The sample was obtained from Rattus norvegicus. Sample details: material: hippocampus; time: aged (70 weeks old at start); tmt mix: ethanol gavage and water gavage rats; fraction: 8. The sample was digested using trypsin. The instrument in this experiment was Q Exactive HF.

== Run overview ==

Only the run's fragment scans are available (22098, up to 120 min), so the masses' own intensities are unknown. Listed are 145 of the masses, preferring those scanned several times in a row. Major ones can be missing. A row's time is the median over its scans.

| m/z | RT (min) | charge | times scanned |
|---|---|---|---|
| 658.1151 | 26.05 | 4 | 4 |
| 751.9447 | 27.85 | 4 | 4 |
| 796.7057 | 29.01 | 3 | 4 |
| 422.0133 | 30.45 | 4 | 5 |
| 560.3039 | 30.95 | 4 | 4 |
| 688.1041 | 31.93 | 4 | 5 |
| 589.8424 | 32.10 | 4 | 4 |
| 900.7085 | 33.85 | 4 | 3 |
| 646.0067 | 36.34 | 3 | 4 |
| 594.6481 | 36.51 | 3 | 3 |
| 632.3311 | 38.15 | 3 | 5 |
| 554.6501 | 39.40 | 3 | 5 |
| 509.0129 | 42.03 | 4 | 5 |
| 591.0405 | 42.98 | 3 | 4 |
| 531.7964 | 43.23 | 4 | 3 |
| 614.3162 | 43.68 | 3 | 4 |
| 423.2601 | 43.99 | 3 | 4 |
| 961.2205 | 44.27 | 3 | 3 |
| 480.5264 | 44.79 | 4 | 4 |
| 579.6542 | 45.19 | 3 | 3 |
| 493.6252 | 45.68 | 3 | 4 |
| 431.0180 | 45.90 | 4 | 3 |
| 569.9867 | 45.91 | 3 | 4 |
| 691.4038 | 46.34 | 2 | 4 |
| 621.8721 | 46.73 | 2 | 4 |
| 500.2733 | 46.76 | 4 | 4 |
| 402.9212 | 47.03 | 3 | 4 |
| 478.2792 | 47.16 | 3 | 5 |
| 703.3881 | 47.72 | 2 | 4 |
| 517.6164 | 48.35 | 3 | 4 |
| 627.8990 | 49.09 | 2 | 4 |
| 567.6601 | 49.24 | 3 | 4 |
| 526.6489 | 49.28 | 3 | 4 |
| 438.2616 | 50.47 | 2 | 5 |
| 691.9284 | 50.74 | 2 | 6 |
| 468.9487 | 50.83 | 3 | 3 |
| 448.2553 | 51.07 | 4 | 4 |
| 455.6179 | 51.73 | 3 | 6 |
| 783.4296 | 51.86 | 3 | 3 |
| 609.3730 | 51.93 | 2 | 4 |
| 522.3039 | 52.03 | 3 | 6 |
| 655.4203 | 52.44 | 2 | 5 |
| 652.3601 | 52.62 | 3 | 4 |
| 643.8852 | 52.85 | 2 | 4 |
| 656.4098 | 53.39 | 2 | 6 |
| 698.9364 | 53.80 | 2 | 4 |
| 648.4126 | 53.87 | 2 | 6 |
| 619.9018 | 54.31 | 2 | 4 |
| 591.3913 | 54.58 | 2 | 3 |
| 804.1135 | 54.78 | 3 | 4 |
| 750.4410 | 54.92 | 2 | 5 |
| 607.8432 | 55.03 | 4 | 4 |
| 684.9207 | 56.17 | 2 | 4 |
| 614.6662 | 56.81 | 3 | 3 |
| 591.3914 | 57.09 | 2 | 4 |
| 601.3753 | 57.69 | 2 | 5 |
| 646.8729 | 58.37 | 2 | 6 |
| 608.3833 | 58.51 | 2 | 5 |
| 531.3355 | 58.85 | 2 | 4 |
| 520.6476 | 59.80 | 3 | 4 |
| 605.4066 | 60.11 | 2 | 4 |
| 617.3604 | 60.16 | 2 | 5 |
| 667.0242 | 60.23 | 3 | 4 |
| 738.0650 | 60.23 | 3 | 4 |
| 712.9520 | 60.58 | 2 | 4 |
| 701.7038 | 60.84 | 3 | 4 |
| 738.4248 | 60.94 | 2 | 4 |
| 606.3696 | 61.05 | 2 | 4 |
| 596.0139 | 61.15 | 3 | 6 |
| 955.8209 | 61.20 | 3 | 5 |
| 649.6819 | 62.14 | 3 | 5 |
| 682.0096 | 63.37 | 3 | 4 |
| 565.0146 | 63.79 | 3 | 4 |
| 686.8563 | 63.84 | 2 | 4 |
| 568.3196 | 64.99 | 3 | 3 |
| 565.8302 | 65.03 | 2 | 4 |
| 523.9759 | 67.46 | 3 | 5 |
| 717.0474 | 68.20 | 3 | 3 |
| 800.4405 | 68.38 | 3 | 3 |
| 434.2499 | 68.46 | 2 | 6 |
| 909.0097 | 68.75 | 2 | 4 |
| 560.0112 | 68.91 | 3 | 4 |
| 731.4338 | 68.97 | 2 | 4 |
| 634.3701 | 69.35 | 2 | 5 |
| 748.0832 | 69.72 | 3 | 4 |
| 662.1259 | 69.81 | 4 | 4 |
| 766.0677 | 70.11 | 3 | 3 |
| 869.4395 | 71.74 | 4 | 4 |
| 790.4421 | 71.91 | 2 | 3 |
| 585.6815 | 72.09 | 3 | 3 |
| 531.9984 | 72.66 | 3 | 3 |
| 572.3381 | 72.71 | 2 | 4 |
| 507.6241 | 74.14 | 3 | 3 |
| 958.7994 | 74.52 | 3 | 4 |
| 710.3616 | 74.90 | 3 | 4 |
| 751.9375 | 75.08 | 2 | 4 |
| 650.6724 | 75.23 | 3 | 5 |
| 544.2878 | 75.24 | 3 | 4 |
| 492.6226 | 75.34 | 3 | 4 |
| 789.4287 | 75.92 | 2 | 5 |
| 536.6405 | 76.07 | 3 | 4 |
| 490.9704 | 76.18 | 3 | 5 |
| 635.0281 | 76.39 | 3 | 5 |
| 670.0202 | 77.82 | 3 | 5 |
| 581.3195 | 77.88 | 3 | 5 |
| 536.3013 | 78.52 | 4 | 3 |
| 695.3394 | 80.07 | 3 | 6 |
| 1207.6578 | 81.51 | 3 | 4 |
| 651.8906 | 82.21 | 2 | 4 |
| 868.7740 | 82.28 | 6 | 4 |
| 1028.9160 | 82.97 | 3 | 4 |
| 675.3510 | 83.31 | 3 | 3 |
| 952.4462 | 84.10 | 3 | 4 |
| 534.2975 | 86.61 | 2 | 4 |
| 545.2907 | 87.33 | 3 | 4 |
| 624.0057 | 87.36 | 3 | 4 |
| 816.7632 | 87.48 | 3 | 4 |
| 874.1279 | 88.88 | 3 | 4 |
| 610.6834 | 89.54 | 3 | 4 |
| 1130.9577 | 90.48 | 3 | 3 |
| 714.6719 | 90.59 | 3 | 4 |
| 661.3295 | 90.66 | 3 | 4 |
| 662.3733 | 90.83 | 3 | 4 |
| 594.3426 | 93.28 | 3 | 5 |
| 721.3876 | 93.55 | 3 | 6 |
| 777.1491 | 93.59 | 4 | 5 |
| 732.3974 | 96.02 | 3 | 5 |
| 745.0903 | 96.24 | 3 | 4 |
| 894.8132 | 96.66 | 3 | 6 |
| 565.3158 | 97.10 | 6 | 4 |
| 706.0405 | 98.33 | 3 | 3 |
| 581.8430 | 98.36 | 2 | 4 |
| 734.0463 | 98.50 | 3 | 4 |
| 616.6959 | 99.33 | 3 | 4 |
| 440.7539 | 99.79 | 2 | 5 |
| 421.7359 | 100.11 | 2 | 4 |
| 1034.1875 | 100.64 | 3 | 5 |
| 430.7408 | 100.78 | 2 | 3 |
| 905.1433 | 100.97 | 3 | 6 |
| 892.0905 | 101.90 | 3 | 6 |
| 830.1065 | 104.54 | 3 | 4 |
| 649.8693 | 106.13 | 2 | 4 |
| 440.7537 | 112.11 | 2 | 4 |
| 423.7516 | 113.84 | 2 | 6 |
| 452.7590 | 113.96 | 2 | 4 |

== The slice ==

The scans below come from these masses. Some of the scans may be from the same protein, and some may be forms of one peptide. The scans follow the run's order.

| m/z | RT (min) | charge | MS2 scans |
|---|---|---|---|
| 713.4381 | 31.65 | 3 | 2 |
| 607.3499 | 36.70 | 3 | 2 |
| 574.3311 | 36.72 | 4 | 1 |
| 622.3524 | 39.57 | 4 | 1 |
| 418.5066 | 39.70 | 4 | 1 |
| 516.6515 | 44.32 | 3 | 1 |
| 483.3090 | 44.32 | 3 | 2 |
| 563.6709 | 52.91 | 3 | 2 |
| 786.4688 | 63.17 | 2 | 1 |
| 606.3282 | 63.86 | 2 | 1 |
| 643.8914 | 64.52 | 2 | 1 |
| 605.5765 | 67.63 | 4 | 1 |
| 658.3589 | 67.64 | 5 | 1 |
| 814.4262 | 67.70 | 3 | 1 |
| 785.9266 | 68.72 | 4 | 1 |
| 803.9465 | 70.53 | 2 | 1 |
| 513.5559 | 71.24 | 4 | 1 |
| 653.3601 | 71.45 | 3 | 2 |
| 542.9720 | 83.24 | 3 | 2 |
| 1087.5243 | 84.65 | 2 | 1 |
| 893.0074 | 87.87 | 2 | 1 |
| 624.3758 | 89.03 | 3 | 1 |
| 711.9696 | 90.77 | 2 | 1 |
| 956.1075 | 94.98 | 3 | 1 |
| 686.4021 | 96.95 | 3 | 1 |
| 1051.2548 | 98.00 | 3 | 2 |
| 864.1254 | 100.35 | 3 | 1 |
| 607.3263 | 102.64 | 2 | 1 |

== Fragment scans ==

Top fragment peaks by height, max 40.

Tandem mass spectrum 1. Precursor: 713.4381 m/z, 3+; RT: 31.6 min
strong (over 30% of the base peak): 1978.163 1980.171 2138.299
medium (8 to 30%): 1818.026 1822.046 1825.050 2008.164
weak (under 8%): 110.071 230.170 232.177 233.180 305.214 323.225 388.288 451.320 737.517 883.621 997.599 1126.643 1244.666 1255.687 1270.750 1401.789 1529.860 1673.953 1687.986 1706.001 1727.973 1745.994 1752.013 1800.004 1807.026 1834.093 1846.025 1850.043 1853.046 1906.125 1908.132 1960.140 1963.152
Fragment matches: 2138.299 prec, 1401.789 y6, 305.214 whole tag, 451.320 y1, 737.517 b1, 1255.687 b5, 883.621 y2, 997.599 b3, 1687.986 b6, 1126.643 b4, 1270.750 y5
Likeliest peptide: [TMTpro]-K[TMTpro]MEEEK[TMTpro]K[TMTpro] [highly likely, 90%]
From: Spartin (Spart, E9PT90)

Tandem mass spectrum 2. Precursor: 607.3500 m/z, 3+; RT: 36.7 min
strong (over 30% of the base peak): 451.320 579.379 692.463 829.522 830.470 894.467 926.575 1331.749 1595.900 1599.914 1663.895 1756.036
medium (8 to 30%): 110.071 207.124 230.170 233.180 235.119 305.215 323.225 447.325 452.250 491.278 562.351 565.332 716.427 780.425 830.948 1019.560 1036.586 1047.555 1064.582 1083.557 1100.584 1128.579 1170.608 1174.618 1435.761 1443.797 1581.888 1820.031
Fragment matches: 692.463 y3, 830.470 b5-CH4SO, 894.467 b5, 579.379 y2, 926.575 y5, 451.320 y1, 829.522 y4, 110.071 imm. H, 235.119 internal-PH, 716.427 b4-CH4SO, 1064.582 b7-CH4SO, 207.124 internal-PH-CO, 305.215 whole tag, 562.351 y2-NH3, 1820.031 prec, 565.332 b2, 780.425 b4, 1100.584 a7, 452.250 b1, 1128.579 b7
Likeliest peptide: [TMTpro]-M[Oxidation]ITNNPHLQK[TMTpro] [almost certain, 99%]
From: Metabotropic glycine receptor (Gpr158, D4A6L0)

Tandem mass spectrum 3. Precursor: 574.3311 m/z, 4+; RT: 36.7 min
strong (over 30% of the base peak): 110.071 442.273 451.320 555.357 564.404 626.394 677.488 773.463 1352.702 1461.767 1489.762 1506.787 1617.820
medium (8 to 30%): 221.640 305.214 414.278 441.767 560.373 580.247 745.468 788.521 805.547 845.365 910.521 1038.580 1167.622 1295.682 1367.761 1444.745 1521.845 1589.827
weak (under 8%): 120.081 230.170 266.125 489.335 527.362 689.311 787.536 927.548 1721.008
Fragment matches: 110.071 imm. H, 1461.767 a10, 564.404 y2, 442.273 b1, 451.320 y1, 1352.702 b9, 626.394 b3, 1489.762 b10, 677.488 y3, 773.463 b4, 1617.820 b11, 555.357 b2, 1295.682 b8, 1038.580 b6, 910.521 b5, 1167.622 b7, 745.468 a4, 805.547 y4, 305.214 whole tag, 1589.827 a11, 414.278 a1, 1521.845 y10, 1367.761 y9-NH3, 788.521 y4-NH3, 221.640 b1 2+, 787.536 y4-H2O, 266.125 internal-HQ, 120.081 imm. F, 527.362 a2
Likeliest peptide: [TMTpro]-HIAFHQEQGHQLLK[TMTpro] [almost certain, 99%]
From: Thiopurine S-methyltransferase (Tpmt, Q9Z0T0)

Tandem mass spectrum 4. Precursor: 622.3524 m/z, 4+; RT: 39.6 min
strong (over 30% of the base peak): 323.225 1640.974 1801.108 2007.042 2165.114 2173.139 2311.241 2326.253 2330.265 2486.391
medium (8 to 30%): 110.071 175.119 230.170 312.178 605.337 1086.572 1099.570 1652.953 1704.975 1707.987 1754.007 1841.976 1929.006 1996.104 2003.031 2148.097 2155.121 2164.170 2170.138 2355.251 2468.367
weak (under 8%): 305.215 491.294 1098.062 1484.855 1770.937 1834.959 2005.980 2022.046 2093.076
Fragment matches: -
Likeliest peptide: unknown

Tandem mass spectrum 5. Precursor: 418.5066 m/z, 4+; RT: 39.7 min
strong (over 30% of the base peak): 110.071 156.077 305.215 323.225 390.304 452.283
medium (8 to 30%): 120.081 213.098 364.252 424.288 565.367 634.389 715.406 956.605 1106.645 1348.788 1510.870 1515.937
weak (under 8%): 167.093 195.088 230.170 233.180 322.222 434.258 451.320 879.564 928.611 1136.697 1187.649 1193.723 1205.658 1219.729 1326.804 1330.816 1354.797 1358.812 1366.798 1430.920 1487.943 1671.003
Fragment matches: -
Likeliest peptide: no reliable match

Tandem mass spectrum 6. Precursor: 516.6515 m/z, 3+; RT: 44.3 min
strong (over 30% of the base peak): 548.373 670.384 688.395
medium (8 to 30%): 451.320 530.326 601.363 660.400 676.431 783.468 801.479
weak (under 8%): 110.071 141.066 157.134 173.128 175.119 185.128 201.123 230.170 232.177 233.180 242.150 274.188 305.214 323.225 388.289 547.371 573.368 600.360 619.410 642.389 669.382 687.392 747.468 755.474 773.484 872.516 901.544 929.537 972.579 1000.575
Fragment matches: 548.373 y2, 670.384 b3-NH3, 451.320 y1, 929.537 b5, 305.214 whole tag, 619.410 y3, 1000.575 b6, 972.579 a6, 185.128 internal-LA, 901.544 a5, 157.134 internal-LA-CO
Likeliest peptide: [TMTpro]-ERPELAPK[TMTpro] [less likely, 30%]
From: Transport and golgi organization 6 homolog (Has3, A0A0G2JYH9), if the peptide is right

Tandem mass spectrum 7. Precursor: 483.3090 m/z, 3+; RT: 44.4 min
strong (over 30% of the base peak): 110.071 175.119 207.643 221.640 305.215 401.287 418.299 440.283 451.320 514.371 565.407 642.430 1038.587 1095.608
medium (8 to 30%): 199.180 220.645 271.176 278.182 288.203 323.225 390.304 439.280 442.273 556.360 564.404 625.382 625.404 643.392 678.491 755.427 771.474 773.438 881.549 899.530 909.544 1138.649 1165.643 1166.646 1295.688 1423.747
Fragment matches: 110.071 imm. H, 221.640 b1 2+, 451.320 y1, 305.215 whole tag, 442.273 b1, 564.404 y2, 278.182 b2 2+
Likeliest peptide: [TMTpro]-HLLSELK[TMTpro] [about even, 50%]; [TMTpro]-IHSEILK[TMTpro] [less likely, 10%]
Another sequence also explains some of the peaks.

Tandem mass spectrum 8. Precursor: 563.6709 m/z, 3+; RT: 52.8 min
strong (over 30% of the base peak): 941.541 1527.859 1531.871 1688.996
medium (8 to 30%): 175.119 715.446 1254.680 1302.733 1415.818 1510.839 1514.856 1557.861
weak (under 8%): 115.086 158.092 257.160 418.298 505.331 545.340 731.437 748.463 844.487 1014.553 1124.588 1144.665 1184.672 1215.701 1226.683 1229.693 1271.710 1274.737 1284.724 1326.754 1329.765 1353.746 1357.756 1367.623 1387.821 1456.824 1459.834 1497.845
Fragment matches: 1688.996 prec, 941.541 y9, 1302.733 b10, 175.119 y1, 1254.680 y12-NH3, 715.446 y7, 1415.818 b11, 748.463 b4, 1387.821 a11, 731.437 b4-NH3, 844.487 y8, 1497.845 b12-NH3, 257.160 y2-NH3, 1274.737 a10, 1215.701 b9, 418.298 b1, 545.340 y5, 1284.724 b10-H2O, 1271.710 y12, 505.331 b2, 1144.665 b8, 1014.553 b7-NH3, 158.092 y1-NH3, 1184.672 y11
Likeliest peptide: [TMTpro]-ISSRPEGLASIVR [almost certain, 99%]
From: Tectonin beta-propeller repeat containing 2 (Tecpr2, A0ABK0LI88)

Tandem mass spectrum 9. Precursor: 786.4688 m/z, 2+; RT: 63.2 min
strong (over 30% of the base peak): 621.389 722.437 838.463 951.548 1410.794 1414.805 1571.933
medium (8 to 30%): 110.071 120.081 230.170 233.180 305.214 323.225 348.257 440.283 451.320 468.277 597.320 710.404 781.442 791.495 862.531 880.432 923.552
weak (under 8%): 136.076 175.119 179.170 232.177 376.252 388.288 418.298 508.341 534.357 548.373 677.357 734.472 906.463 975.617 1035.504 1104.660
Fragment matches: 621.389 y3, 1571.933 prec, 951.548 b6, 838.463 b5, 451.320 y1, 597.320 b2, 305.214 whole tag, 710.404 b3, 781.442 b4, 791.495 y5, 923.552 a6, 862.531 y6, 468.277 b1, 440.283 a1, 975.617 y7, 734.472 y4, 508.341 y2, 136.076 imm. Y, 1104.660 y8
Likeliest peptide: [TMTpro]-YELAGLP[Oxidation]GK[TMTpro] [highly likely, 90%]
From: Metabotropic glycine receptor (Gpr158, D4A6L0)

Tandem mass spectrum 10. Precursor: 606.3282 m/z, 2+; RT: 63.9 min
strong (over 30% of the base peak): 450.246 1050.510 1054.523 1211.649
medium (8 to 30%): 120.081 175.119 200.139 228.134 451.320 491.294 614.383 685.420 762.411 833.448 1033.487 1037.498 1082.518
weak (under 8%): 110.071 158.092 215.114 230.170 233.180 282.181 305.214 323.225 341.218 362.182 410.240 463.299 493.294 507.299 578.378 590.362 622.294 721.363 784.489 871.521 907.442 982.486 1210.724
Fragment matches: 1211.649 prec, 450.246 y4, 762.411 b4, 120.081 imm. F, 175.119 y1, 833.448 b5, 491.294 b1, 721.363 y7, 305.214 whole tag, 158.092 y1-NH3, 622.294 y6, 215.114 y2-NH3, 590.362 b2, 463.299 a1, 362.182 y3-NH3
Likeliest peptide: [TMTpro]-WVGDAFGR [almost certain, 99%]
From: H(+)/Cl(-) exchange transporter 3 (Clcn3, P51792)

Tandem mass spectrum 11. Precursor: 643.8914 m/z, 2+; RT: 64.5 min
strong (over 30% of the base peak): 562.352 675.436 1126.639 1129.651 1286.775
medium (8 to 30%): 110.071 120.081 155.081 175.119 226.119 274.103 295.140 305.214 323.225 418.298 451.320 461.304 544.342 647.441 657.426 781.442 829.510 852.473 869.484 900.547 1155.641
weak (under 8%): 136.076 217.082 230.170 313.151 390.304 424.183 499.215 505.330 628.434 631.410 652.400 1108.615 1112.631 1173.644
Fragment matches: 1286.775 prec, 869.484 y7, 418.298 b1, 175.119 y1, 852.473 y7-NH3, 305.214 whole tag, 390.304 a1, 628.434 b3
Likeliest peptide: [TMTpro]-LPLQNLER [highly likely, 90%]
From: KIAA1671 homolog (Kiaa1671, A0A0G2JZ88)

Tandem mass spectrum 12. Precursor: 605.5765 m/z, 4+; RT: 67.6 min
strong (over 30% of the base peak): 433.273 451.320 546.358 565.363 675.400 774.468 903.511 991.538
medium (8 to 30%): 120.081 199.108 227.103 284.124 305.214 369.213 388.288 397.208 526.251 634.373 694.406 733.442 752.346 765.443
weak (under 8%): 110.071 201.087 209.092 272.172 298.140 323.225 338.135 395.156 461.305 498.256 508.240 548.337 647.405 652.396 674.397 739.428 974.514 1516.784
Fragment matches: 675.400 b3, 991.538 y6, 903.511 b5, 565.363 y2, 774.468 b4, 451.320 y1, 433.273 b1, 546.358 b2, 227.103 internal-EP, 526.251 internal-PEGLE, 284.124 internal-PEG, 694.406 y3, 305.214 whole tag, 765.443 y4, 199.108 internal-EP-CO, 397.208 internal-PEGL, 298.140 internal-PEA, 647.405 a3, 548.337 y2-NH3, 1516.784 y11, 974.514 y6-NH3, 201.087 internal-EA, 209.092 internal-EP-H2O
Likeliest peptide: [TMTpro]-QLEVEPEGLEPEAENK[TMTpro] [almost certain, 99%]
From: Lon protease homolog, mitochondrial (Lonp1, Q924S5)

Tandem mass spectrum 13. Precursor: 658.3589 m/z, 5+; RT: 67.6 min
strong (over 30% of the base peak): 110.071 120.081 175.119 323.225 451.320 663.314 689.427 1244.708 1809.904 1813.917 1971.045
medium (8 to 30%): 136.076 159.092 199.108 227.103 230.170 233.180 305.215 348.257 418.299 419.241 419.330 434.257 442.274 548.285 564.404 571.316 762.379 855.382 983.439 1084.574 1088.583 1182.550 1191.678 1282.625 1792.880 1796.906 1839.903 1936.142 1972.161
Fragment matches: -
Likeliest peptide: no peptide assigned

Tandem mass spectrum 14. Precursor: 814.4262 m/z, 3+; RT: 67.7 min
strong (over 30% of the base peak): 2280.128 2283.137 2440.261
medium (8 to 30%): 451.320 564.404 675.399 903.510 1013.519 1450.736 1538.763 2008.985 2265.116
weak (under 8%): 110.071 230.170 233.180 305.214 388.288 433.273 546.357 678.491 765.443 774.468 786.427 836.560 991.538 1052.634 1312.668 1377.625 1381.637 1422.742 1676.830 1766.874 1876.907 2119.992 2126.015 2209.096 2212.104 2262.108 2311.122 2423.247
Relative to scan 12, the neutral mass is about 21.98 Da heavier. Shared peaks include scan 12's b1, b2, b3, b4, b5, y1, y4 and y6. Shifted by that mass: scan 12's y11 to 1538.763.
Fragment matches: 1538.763 y11, 451.320 y1, 903.510 b5, 1450.736 b10, 2008.985 y15, 675.399 b3, 991.538 y6, 1312.668 y9, 433.273 b1, 774.468 b4, 1422.742 a10, 305.214 whole tag, 1766.874 y13, 765.443 y4, 1876.907 b14, 1676.830 b12, 546.357 b2
Likeliest peptide: [TMTpro]-QLEVEPEGLEPEAENK[TMTpro] plus a sodium ion in place of a proton (+21.982 Da), site not determined [highly likely, 90%]
From: Lon protease homolog, mitochondrial (Lonp1, Q924S5)

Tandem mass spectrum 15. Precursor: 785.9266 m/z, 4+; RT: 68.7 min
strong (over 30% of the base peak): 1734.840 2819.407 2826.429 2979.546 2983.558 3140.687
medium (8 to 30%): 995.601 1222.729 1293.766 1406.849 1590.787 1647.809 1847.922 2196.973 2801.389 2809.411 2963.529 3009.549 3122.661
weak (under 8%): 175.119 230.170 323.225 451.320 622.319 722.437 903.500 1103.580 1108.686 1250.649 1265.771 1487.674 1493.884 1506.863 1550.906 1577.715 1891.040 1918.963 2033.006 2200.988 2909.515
Fragment matches: 3140.687 prec, 1222.729 b5, 995.601 b9 2+, 1918.963 y13, 175.119 y1
Likeliest peptide: [TMTpro]-K[TMTpro]ELNEFK[TMTpro]STEMEVHELSR with a sodium ion in place of a proton (+21.982 Da) (unlocalised) [about even, 40%]
From: Phosphatase and actin regulator 1 (Phactr1, P62024), if the peptide is right

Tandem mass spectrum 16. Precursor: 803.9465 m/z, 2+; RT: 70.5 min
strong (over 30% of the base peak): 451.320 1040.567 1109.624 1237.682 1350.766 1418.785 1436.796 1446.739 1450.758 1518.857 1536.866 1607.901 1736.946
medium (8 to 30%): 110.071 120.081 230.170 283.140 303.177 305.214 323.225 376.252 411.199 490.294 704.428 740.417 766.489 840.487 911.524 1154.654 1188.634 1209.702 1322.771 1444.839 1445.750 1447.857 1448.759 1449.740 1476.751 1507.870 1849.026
Fragment matches: 704.428 b4, 305.214 whole tag, 303.177 y2, 1188.634 y10
Likeliest peptide: [TMTpro]-NSVVWALTEQR [highly likely, 90%]
From: Tectonin beta-propeller repeat containing 2 (Tecpr2, A0ABK0LI88)

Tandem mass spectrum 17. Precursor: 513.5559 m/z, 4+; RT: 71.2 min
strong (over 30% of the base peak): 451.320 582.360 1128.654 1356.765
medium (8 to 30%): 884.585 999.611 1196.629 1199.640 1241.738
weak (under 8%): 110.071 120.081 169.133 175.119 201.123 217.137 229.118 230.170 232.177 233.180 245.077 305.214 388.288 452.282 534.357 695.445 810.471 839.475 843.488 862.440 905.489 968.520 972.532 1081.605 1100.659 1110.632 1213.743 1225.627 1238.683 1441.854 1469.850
Fragment matches: 1356.765 b6, 1128.654 b4, 451.320 y1, 582.360 y2, 999.611 b3, 884.585 b2, 1241.738 b5, 1100.659 a4, 305.214 whole tag, 201.123 internal-LD-CO, 695.445 y3, 1469.850 b7, 120.081 imm. F, 452.282 b1, 1213.743 a5, 810.471 y4, 229.118 internal-LD, 245.077 internal-DE, 1441.854 a7
Likeliest peptide: [TMTpro]-FK[TMTpro]DELDIMK[TMTpro] [almost certain, 99%]
From: Trafficking protein particle complex subunit 6B (Trappc6b, D3ZES2)

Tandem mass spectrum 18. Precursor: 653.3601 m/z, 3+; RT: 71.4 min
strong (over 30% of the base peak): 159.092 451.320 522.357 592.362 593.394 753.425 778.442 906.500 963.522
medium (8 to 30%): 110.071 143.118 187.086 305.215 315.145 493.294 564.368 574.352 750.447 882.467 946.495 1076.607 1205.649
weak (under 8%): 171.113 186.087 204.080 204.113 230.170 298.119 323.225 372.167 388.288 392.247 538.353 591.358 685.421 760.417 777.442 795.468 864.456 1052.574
Fragment matches: 592.362 b3, 963.522 b6, 522.357 y2, 451.320 y1, 778.442 b4, 753.425 y4, 159.092 imm. W, 906.500 b5, 593.394 y3, 493.294 b2, 882.467 y5, 564.368 a3, 946.495 b6-NH3, 315.145 internal-WQ, 1076.607 b7, 143.118 internal-GL-CO, 750.447 a4, 574.352 b3-H2O, 305.215 whole tag, 1205.649 b8, 1052.574 y7, 864.456 y5-H2O, 171.113 internal-GL, 186.087 internal-QG, 372.167 internal-WQG, 392.247 b1
Likeliest peptide: [TMTpro]-STVWQGLEC[Carbamidomethyl]AAK[TMTpro] [almost certain, 99%]
From: Spartin (Spart, E9PT90)

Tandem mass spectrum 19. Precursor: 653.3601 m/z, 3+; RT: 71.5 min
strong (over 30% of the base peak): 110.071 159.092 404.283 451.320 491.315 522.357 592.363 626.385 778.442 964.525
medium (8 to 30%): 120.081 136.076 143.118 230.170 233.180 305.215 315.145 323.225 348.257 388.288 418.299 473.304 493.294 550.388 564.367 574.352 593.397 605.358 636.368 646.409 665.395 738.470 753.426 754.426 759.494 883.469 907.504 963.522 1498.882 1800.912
Same precursor as scan 18 and at about the same time. Recurring here: that scan's b2, b3, b4, b6, y1, y2, y3 and y4.
Fragment matches: 592.363 b3, 451.320 y1, 522.357 y2, 778.442 b4, 159.092 imm. W, 593.397 y3, 305.215 whole tag, 493.294 b2, 963.522 b6, 564.367 a3, 315.145 internal-WQ, 574.352 b3-H2O, 753.426 y4
Likeliest peptide: [TMTpro]-STVWQGLEC[Carbamidomethyl]AAK[TMTpro] [almost certain, 99%]
From: Spartin (Spart, E9PT90)

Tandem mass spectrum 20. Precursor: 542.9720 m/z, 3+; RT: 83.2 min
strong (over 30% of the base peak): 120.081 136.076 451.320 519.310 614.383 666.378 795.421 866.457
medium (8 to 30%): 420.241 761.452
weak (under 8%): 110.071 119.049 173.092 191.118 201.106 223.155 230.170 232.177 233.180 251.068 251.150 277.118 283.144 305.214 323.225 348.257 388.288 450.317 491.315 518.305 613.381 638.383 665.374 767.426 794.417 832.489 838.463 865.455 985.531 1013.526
Fragment matches: 120.081 imm. F, 795.421 b4, 614.383 y2, 451.320 y1, 666.378 b3, 519.310 b2, 866.457 b5, 136.076 imm. Y, 420.241 b1, 761.452 y3, 767.426 a4, 838.463 a5, 638.383 a3, 277.118 internal-FE, 832.489 y4, 491.315 a2, 305.214 whole tag, 1013.526 b6, 985.531 a6
Likeliest peptide: [TMTpro]-DVFEAFYK[TMTpro] [almost certain, 99%]
From: Cullin-4B (Cul4b, A6JMK5)

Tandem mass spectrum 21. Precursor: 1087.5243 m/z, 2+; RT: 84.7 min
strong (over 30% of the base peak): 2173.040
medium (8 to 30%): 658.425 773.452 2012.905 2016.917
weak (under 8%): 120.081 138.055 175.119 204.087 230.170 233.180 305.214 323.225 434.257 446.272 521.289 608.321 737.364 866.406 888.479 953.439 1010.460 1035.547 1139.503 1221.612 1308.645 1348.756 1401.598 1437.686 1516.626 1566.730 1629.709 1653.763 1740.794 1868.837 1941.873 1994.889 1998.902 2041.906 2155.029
Fragment matches: 658.425 y6, 773.452 y7, 1740.794 y16, 1308.645 y12, 1516.626 b11, 434.257 b1, 175.119 y1, 866.406 b5, 1139.503 b8, 1437.686 y13, 1035.547 y9, 737.364 b4, 1401.598 b10, 953.439 b6, 1221.612 y11, 1653.763 y15, 120.081 imm. F, 446.272 y4, 521.289 b2, 1629.709 b12, 305.214 whole tag, 888.479 y8, 1566.730 y14, 1010.460 b7, 1868.837 b15-H2O, 608.321 b3
Likeliest peptide: [TMTpro]-ESSEESGEFDDLVSALR [almost certain, 99%]
From: Disheveled-associated activator of morphogenesis 1 (Daam1, A0A8I6GM04)

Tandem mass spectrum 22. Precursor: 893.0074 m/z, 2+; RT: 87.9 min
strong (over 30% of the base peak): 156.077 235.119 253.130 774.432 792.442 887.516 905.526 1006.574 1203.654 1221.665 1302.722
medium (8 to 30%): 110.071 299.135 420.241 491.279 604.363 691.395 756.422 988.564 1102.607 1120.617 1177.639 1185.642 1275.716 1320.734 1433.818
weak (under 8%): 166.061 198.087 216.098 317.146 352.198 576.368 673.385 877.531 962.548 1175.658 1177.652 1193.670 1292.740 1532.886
Fragment matches: 253.130 y2, 1203.654 b9-H2O, 1221.665 b9, 235.119 y2-H2O, 156.077 y1, 905.526 b6, 1006.574 b7, 792.442 b5, 1302.722 b10-H2O, 774.432 b5-H2O, 887.516 b6-H2O, 604.363 b3, 988.564 b7-H2O, 1320.734 b10, 110.071 imm. H, 1433.818 b11, 691.395 b4, 1120.617 b8, 299.135 internal-TNT-H2O, 420.241 b1, 491.279 b2, 1102.607 b8-H2O, 352.198 y3, 1532.886 b12, 216.098 internal-TN, 673.385 b4-H2O, 198.087 internal-TN-H2O, 877.531 a6, 1292.740 a10, 317.146 internal-TNT, 1193.670 a9, 576.368 a3
Likeliest peptide: [TMTpro]-DALSTLTNTVIVPH [almost certain, 99%]
From: Plakophilin 4 (Pkp4, F1M2K6)

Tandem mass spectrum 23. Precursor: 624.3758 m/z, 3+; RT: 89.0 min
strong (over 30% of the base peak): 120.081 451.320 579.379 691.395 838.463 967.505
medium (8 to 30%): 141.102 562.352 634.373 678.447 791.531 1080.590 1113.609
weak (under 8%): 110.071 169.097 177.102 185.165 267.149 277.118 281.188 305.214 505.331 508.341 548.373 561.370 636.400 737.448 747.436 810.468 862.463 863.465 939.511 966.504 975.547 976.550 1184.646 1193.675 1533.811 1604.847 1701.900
Fragment matches: 967.505 b6, 120.081 imm. F, 691.395 b4, 579.379 y2, 451.320 y1, 838.463 b5, 678.447 y3, 1080.590 b7, 562.352 y2-NH3, 634.373 b3, 791.531 y4, 505.331 b2, 939.511 a6, 810.468 a5, 305.214 whole tag, 561.370 y2-H2O, 277.118 internal-FE, 1193.675 b8
Likeliest peptide: [TMTpro]-SIEGFEILVQK[TMTpro] [almost certain, 99%]
From: Myotubularin (Mtm1, Q6AXQ4)

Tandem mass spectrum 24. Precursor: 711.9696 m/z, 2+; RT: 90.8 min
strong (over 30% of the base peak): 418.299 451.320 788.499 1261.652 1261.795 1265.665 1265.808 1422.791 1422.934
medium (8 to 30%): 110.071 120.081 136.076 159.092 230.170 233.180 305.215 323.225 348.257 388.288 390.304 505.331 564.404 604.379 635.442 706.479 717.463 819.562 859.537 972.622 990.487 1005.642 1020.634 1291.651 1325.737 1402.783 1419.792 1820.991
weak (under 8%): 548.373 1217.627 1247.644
Fragment matches: 1422.934 prec, 451.320 y1, 418.299 b1, 788.499 b4, 706.479 y4, 604.379 b2, 717.463 b3, 859.537 b5, 305.215 whole tag, 1005.642 y6, 635.442 y3, 564.404 y2, 819.562 y5, 390.304 a1, 972.622 b6, 159.092 imm. W
Likeliest peptide: [TMTpro]-LWLAALK[TMTpro] [almost certain, 99%]
From: HEAT repeat containing 5B (Heatr5b, A0ABK0LGW6)

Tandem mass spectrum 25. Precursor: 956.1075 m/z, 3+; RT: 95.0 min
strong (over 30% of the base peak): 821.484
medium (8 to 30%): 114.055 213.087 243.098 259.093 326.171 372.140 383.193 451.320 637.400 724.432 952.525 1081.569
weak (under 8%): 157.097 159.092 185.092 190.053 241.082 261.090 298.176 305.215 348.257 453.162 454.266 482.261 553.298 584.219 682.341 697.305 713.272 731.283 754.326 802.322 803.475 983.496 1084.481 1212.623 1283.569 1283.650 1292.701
Fragment matches: 821.484 y4, 451.320 y1, 637.400 y2, 952.525 y5, 724.432 y3, 259.093 internal-EE, 243.098 b2, 114.055 b1, 372.140 b3, 213.087 internal-PD, 383.193 internal-PDLG, 1081.569 y6, 326.171 internal-PDL, 482.261 internal-PDLGV, 241.082 internal-EE-H2O, 584.219 b5, 185.092 internal-PS, 803.475 y4-H2O, 754.326 b7, 261.090 internal-ME, 553.298 internal-PDLGVA, 159.092 imm. W, 697.305 b6, 1283.650 y8, 157.097 internal-GV, 305.215 whole tag
Likeliest peptide: [Acetyl]-AEEPDLGVAEGSEEQAMEMPSWK[TMTpro] [almost certain, 99%]
From: Heme-binding protein 2 (Hebp2, A6JPA3)

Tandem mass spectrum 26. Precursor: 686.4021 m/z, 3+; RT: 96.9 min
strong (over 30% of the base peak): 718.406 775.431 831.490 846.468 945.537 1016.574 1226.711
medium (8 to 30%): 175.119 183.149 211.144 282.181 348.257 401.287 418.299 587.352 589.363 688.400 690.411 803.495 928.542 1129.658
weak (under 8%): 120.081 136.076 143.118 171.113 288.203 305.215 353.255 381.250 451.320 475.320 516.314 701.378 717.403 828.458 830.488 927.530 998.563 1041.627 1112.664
Fragment matches: 718.406 b4, 831.490 b5, 846.468 y8, 1226.711 y12, 775.431 y7, 1016.574 y10, 945.537 y9, 282.181 internal-PLA, 183.149 internal-LP-CO, 589.363 b3, 211.144 internal-LP, 401.287 y3, 690.411 a4, 688.400 y6, 175.119 y1, 1129.658 y11, 418.299 b1, 803.495 a5, 928.542 b6, 587.352 y5, 1112.664 b8, 1041.627 b7, 475.320 b2, 701.378 b4-NH3, 516.314 y4, 143.118 internal-AV-CO, 305.215 whole tag, 381.250 internal-PLAV, 927.530 y9-H2O, 171.113 internal-AV, 828.458 y8-H2O, 998.563 y10-H2O, 288.203 y2
Likeliest peptide: [TMTpro]-LGNELPLAVASTADLIR [almost certain, 99%]
From: LAS1-like, ribosome biogenesis factor (Las1l, A0A096MJM8)

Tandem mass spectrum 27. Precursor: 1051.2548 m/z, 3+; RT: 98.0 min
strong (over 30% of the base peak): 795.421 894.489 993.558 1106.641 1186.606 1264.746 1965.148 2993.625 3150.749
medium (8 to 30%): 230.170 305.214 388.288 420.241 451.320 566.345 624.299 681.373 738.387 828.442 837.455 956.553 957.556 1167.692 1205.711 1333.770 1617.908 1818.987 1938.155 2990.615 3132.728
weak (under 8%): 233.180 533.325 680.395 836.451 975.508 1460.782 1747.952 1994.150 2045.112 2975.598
Fragment matches: -
Likeliest peptide: no peptide assigned

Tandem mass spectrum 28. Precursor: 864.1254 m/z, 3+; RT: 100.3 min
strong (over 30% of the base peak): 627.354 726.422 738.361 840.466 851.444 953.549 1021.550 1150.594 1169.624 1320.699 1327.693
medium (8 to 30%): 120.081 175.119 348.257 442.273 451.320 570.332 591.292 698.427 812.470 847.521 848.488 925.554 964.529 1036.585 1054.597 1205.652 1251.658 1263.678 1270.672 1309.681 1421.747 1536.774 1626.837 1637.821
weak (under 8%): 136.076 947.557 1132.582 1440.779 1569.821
Fragment matches: 840.466 b5, 1021.550 y9, 1150.594 y10, 953.549 b6, 726.422 b4, 627.354 b3, 738.361 y6, 851.444 y7, 1169.624 b8, 1320.699 y12, 1327.693 b10, 1309.681 b10-H2O, 698.427 a4, 442.273 b1, 1421.747 y13, 175.119 y1, 591.292 y5, 1637.821 y15, 570.332 b2, 925.554 a6, 1536.774 y14, 1036.585 b7-H2O, 1263.678 y11, 1626.837 b13, 1054.597 b7, 964.529 y8, 1270.672 b9, 812.470 a5, 120.081 imm. F, 1569.821 b12, 1440.779 b11, 1132.582 y10-H2O
Likeliest peptide: [TMTpro]-HQGVNITDTGLEGLLFGMLDR [almost certain, 99%]
From: HEAT repeat containing 5B (Heatr5b, A0ABK0LGW6)

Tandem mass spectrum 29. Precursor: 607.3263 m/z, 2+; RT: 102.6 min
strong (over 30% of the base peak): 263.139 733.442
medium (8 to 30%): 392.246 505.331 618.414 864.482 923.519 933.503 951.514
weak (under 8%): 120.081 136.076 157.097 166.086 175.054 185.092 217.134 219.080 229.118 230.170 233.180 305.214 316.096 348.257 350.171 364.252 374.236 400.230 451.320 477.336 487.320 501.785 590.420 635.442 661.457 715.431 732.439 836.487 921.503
Fragment matches: 263.139 y2, 733.442 b4, 864.482 b5, 505.331 b2, 392.246 b1, 618.414 b3, 951.514 b6, 933.503 b6-H2O, 923.519 a6, 157.097 internal-SP-CO, 836.487 a5, 185.092 internal-SP, 477.336 a2, 120.081 imm. F, 350.171 y3, 166.086 y1, 305.214 whole tag, 487.320 b2-H2O, 590.420 a3, 229.118 internal-LD, 219.080 internal-MS, 364.252 a1, 715.431 b4-H2O
Likeliest peptide: [TMTpro]-SILDMSPF [almost certain, 99%]
From: H(+)/Cl(-) exchange transporter 3 (Clcn3, P51792)

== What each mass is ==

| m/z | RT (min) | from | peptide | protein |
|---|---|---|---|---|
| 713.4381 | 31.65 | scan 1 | [TMTpro]-K[TMTpro]MEEEK[TMTpro]K[TMTpro] | Spart |
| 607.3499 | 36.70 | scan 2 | [TMTpro]-M[Oxidation]ITNNPHLQK[TMTpro] | Gpr158 |
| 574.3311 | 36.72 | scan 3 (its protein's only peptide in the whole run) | [TMTpro]-HIAFHQEQGHQLLK[TMTpro] | Tpmt (rests on one peptide) |
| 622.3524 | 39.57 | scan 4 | not assigned | - |
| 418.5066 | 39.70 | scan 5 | not assigned | - |
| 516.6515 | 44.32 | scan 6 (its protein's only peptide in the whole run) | [TMTpro]-ERPELAPK[TMTpro] (only a guess) | Has3, if the peptide is right (rests on one peptide) |
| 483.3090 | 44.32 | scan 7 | [TMTpro]-HLLSELK[TMTpro] (only a guess) | - |
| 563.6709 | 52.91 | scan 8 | [TMTpro]-ISSRPEGLASIVR | Tecpr2 |
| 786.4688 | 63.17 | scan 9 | [TMTpro]-YELAGLP[Oxidation]GK[TMTpro] | Gpr158 |
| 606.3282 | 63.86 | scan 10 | [TMTpro]-WVGDAFGR | Clcn3 |
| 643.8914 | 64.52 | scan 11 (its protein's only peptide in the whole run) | [TMTpro]-LPLQNLER | KIAA1671 homolog (A0A0G2JZ88) (rests on one peptide) |
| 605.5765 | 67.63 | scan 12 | [TMTpro]-QLEVEPEGLEPEAENK[TMTpro] | Lonp1 |
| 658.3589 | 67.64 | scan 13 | not assigned | - |
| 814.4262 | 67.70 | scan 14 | [TMTpro]-QLEVEPEGLEPEAENK[TMTpro], carrying a sodium ion in place of a proton (+21.982 Da) at an undetermined site | Lonp1 |
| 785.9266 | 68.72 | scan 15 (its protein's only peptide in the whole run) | [TMTpro]-K[TMTpro]ELNEFK[TMTpro]STEMEVHELSR with a sodium ion in place of a proton (+21.982 Da); the site is not settled (only a guess) | Phactr1, if the peptide is right (rests on one peptide) |
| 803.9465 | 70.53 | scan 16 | [TMTpro]-NSVVWALTEQR | Tecpr2 |
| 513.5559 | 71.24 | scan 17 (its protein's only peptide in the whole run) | [TMTpro]-FK[TMTpro]DELDIMK[TMTpro] | Trappc6b (rests on one peptide) |
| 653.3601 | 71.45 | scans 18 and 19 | [TMTpro]-STVWQGLEC[Carbamidomethyl]AAK[TMTpro] | Spart |
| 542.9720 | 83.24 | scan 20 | [TMTpro]-DVFEAFYK[TMTpro] | Cul4b |
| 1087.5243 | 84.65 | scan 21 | [TMTpro]-ESSEESGEFDDLVSALR | Daam1 |
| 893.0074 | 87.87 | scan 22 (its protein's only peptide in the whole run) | [TMTpro]-DALSTLTNTVIVPH | Pkp4 (rests on one peptide) |
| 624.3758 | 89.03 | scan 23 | [TMTpro]-SIEGFEILVQK[TMTpro] | Mtm1 |
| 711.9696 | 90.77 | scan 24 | [TMTpro]-LWLAALK[TMTpro] | Heatr5b |
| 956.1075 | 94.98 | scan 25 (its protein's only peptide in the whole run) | [Acetyl]-AEEPDLGVAEGSEEQAMEMPSWK[TMTpro] | Hebp2 (rests on one peptide) |
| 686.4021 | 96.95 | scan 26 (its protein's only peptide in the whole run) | [TMTpro]-LGNELPLAVASTADLIR | Las1l (rests on one peptide) |
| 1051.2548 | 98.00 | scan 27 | not assigned | - |
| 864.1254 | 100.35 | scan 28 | [TMTpro]-HQGVNITDTGLEGLLFGMLDR | Heatr5b |
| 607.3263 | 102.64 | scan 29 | [TMTpro]-SILDMSPF | Clcn3 |

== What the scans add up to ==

- Scans 1, 18 and 19: 2 peptides of Spartin (Spart, E9PT90). These scans cover residues 565-576 and 669-675 of its 682 residues.
- Scans 2 and 9: 2 peptides of Metabotropic glycine receptor (Gpr158, D4A6L0). These scans cover residues 103-111 and 733-742 of its 1202 residues.
- Scans 8 and 16: 2 peptides of Tectonin beta-propeller repeat containing 2 (Tecpr2, A0ABK0LI88). These scans cover residues 415-427 and 1015-1025 of its 1481 residues.
- Scans 10 and 29: 2 peptides of H(+)/Cl(-) exchange transporter 3 (Clcn3, P51792). These scans cover residues 619-626 and 753-760 of its 818 residues.
- Scans 24 and 28: 2 peptides of HEAT repeat containing 5B (Heatr5b, A0ABK0LGW6). These scans cover residues 1147-1167 and 1491-1497 of its 2078 residues.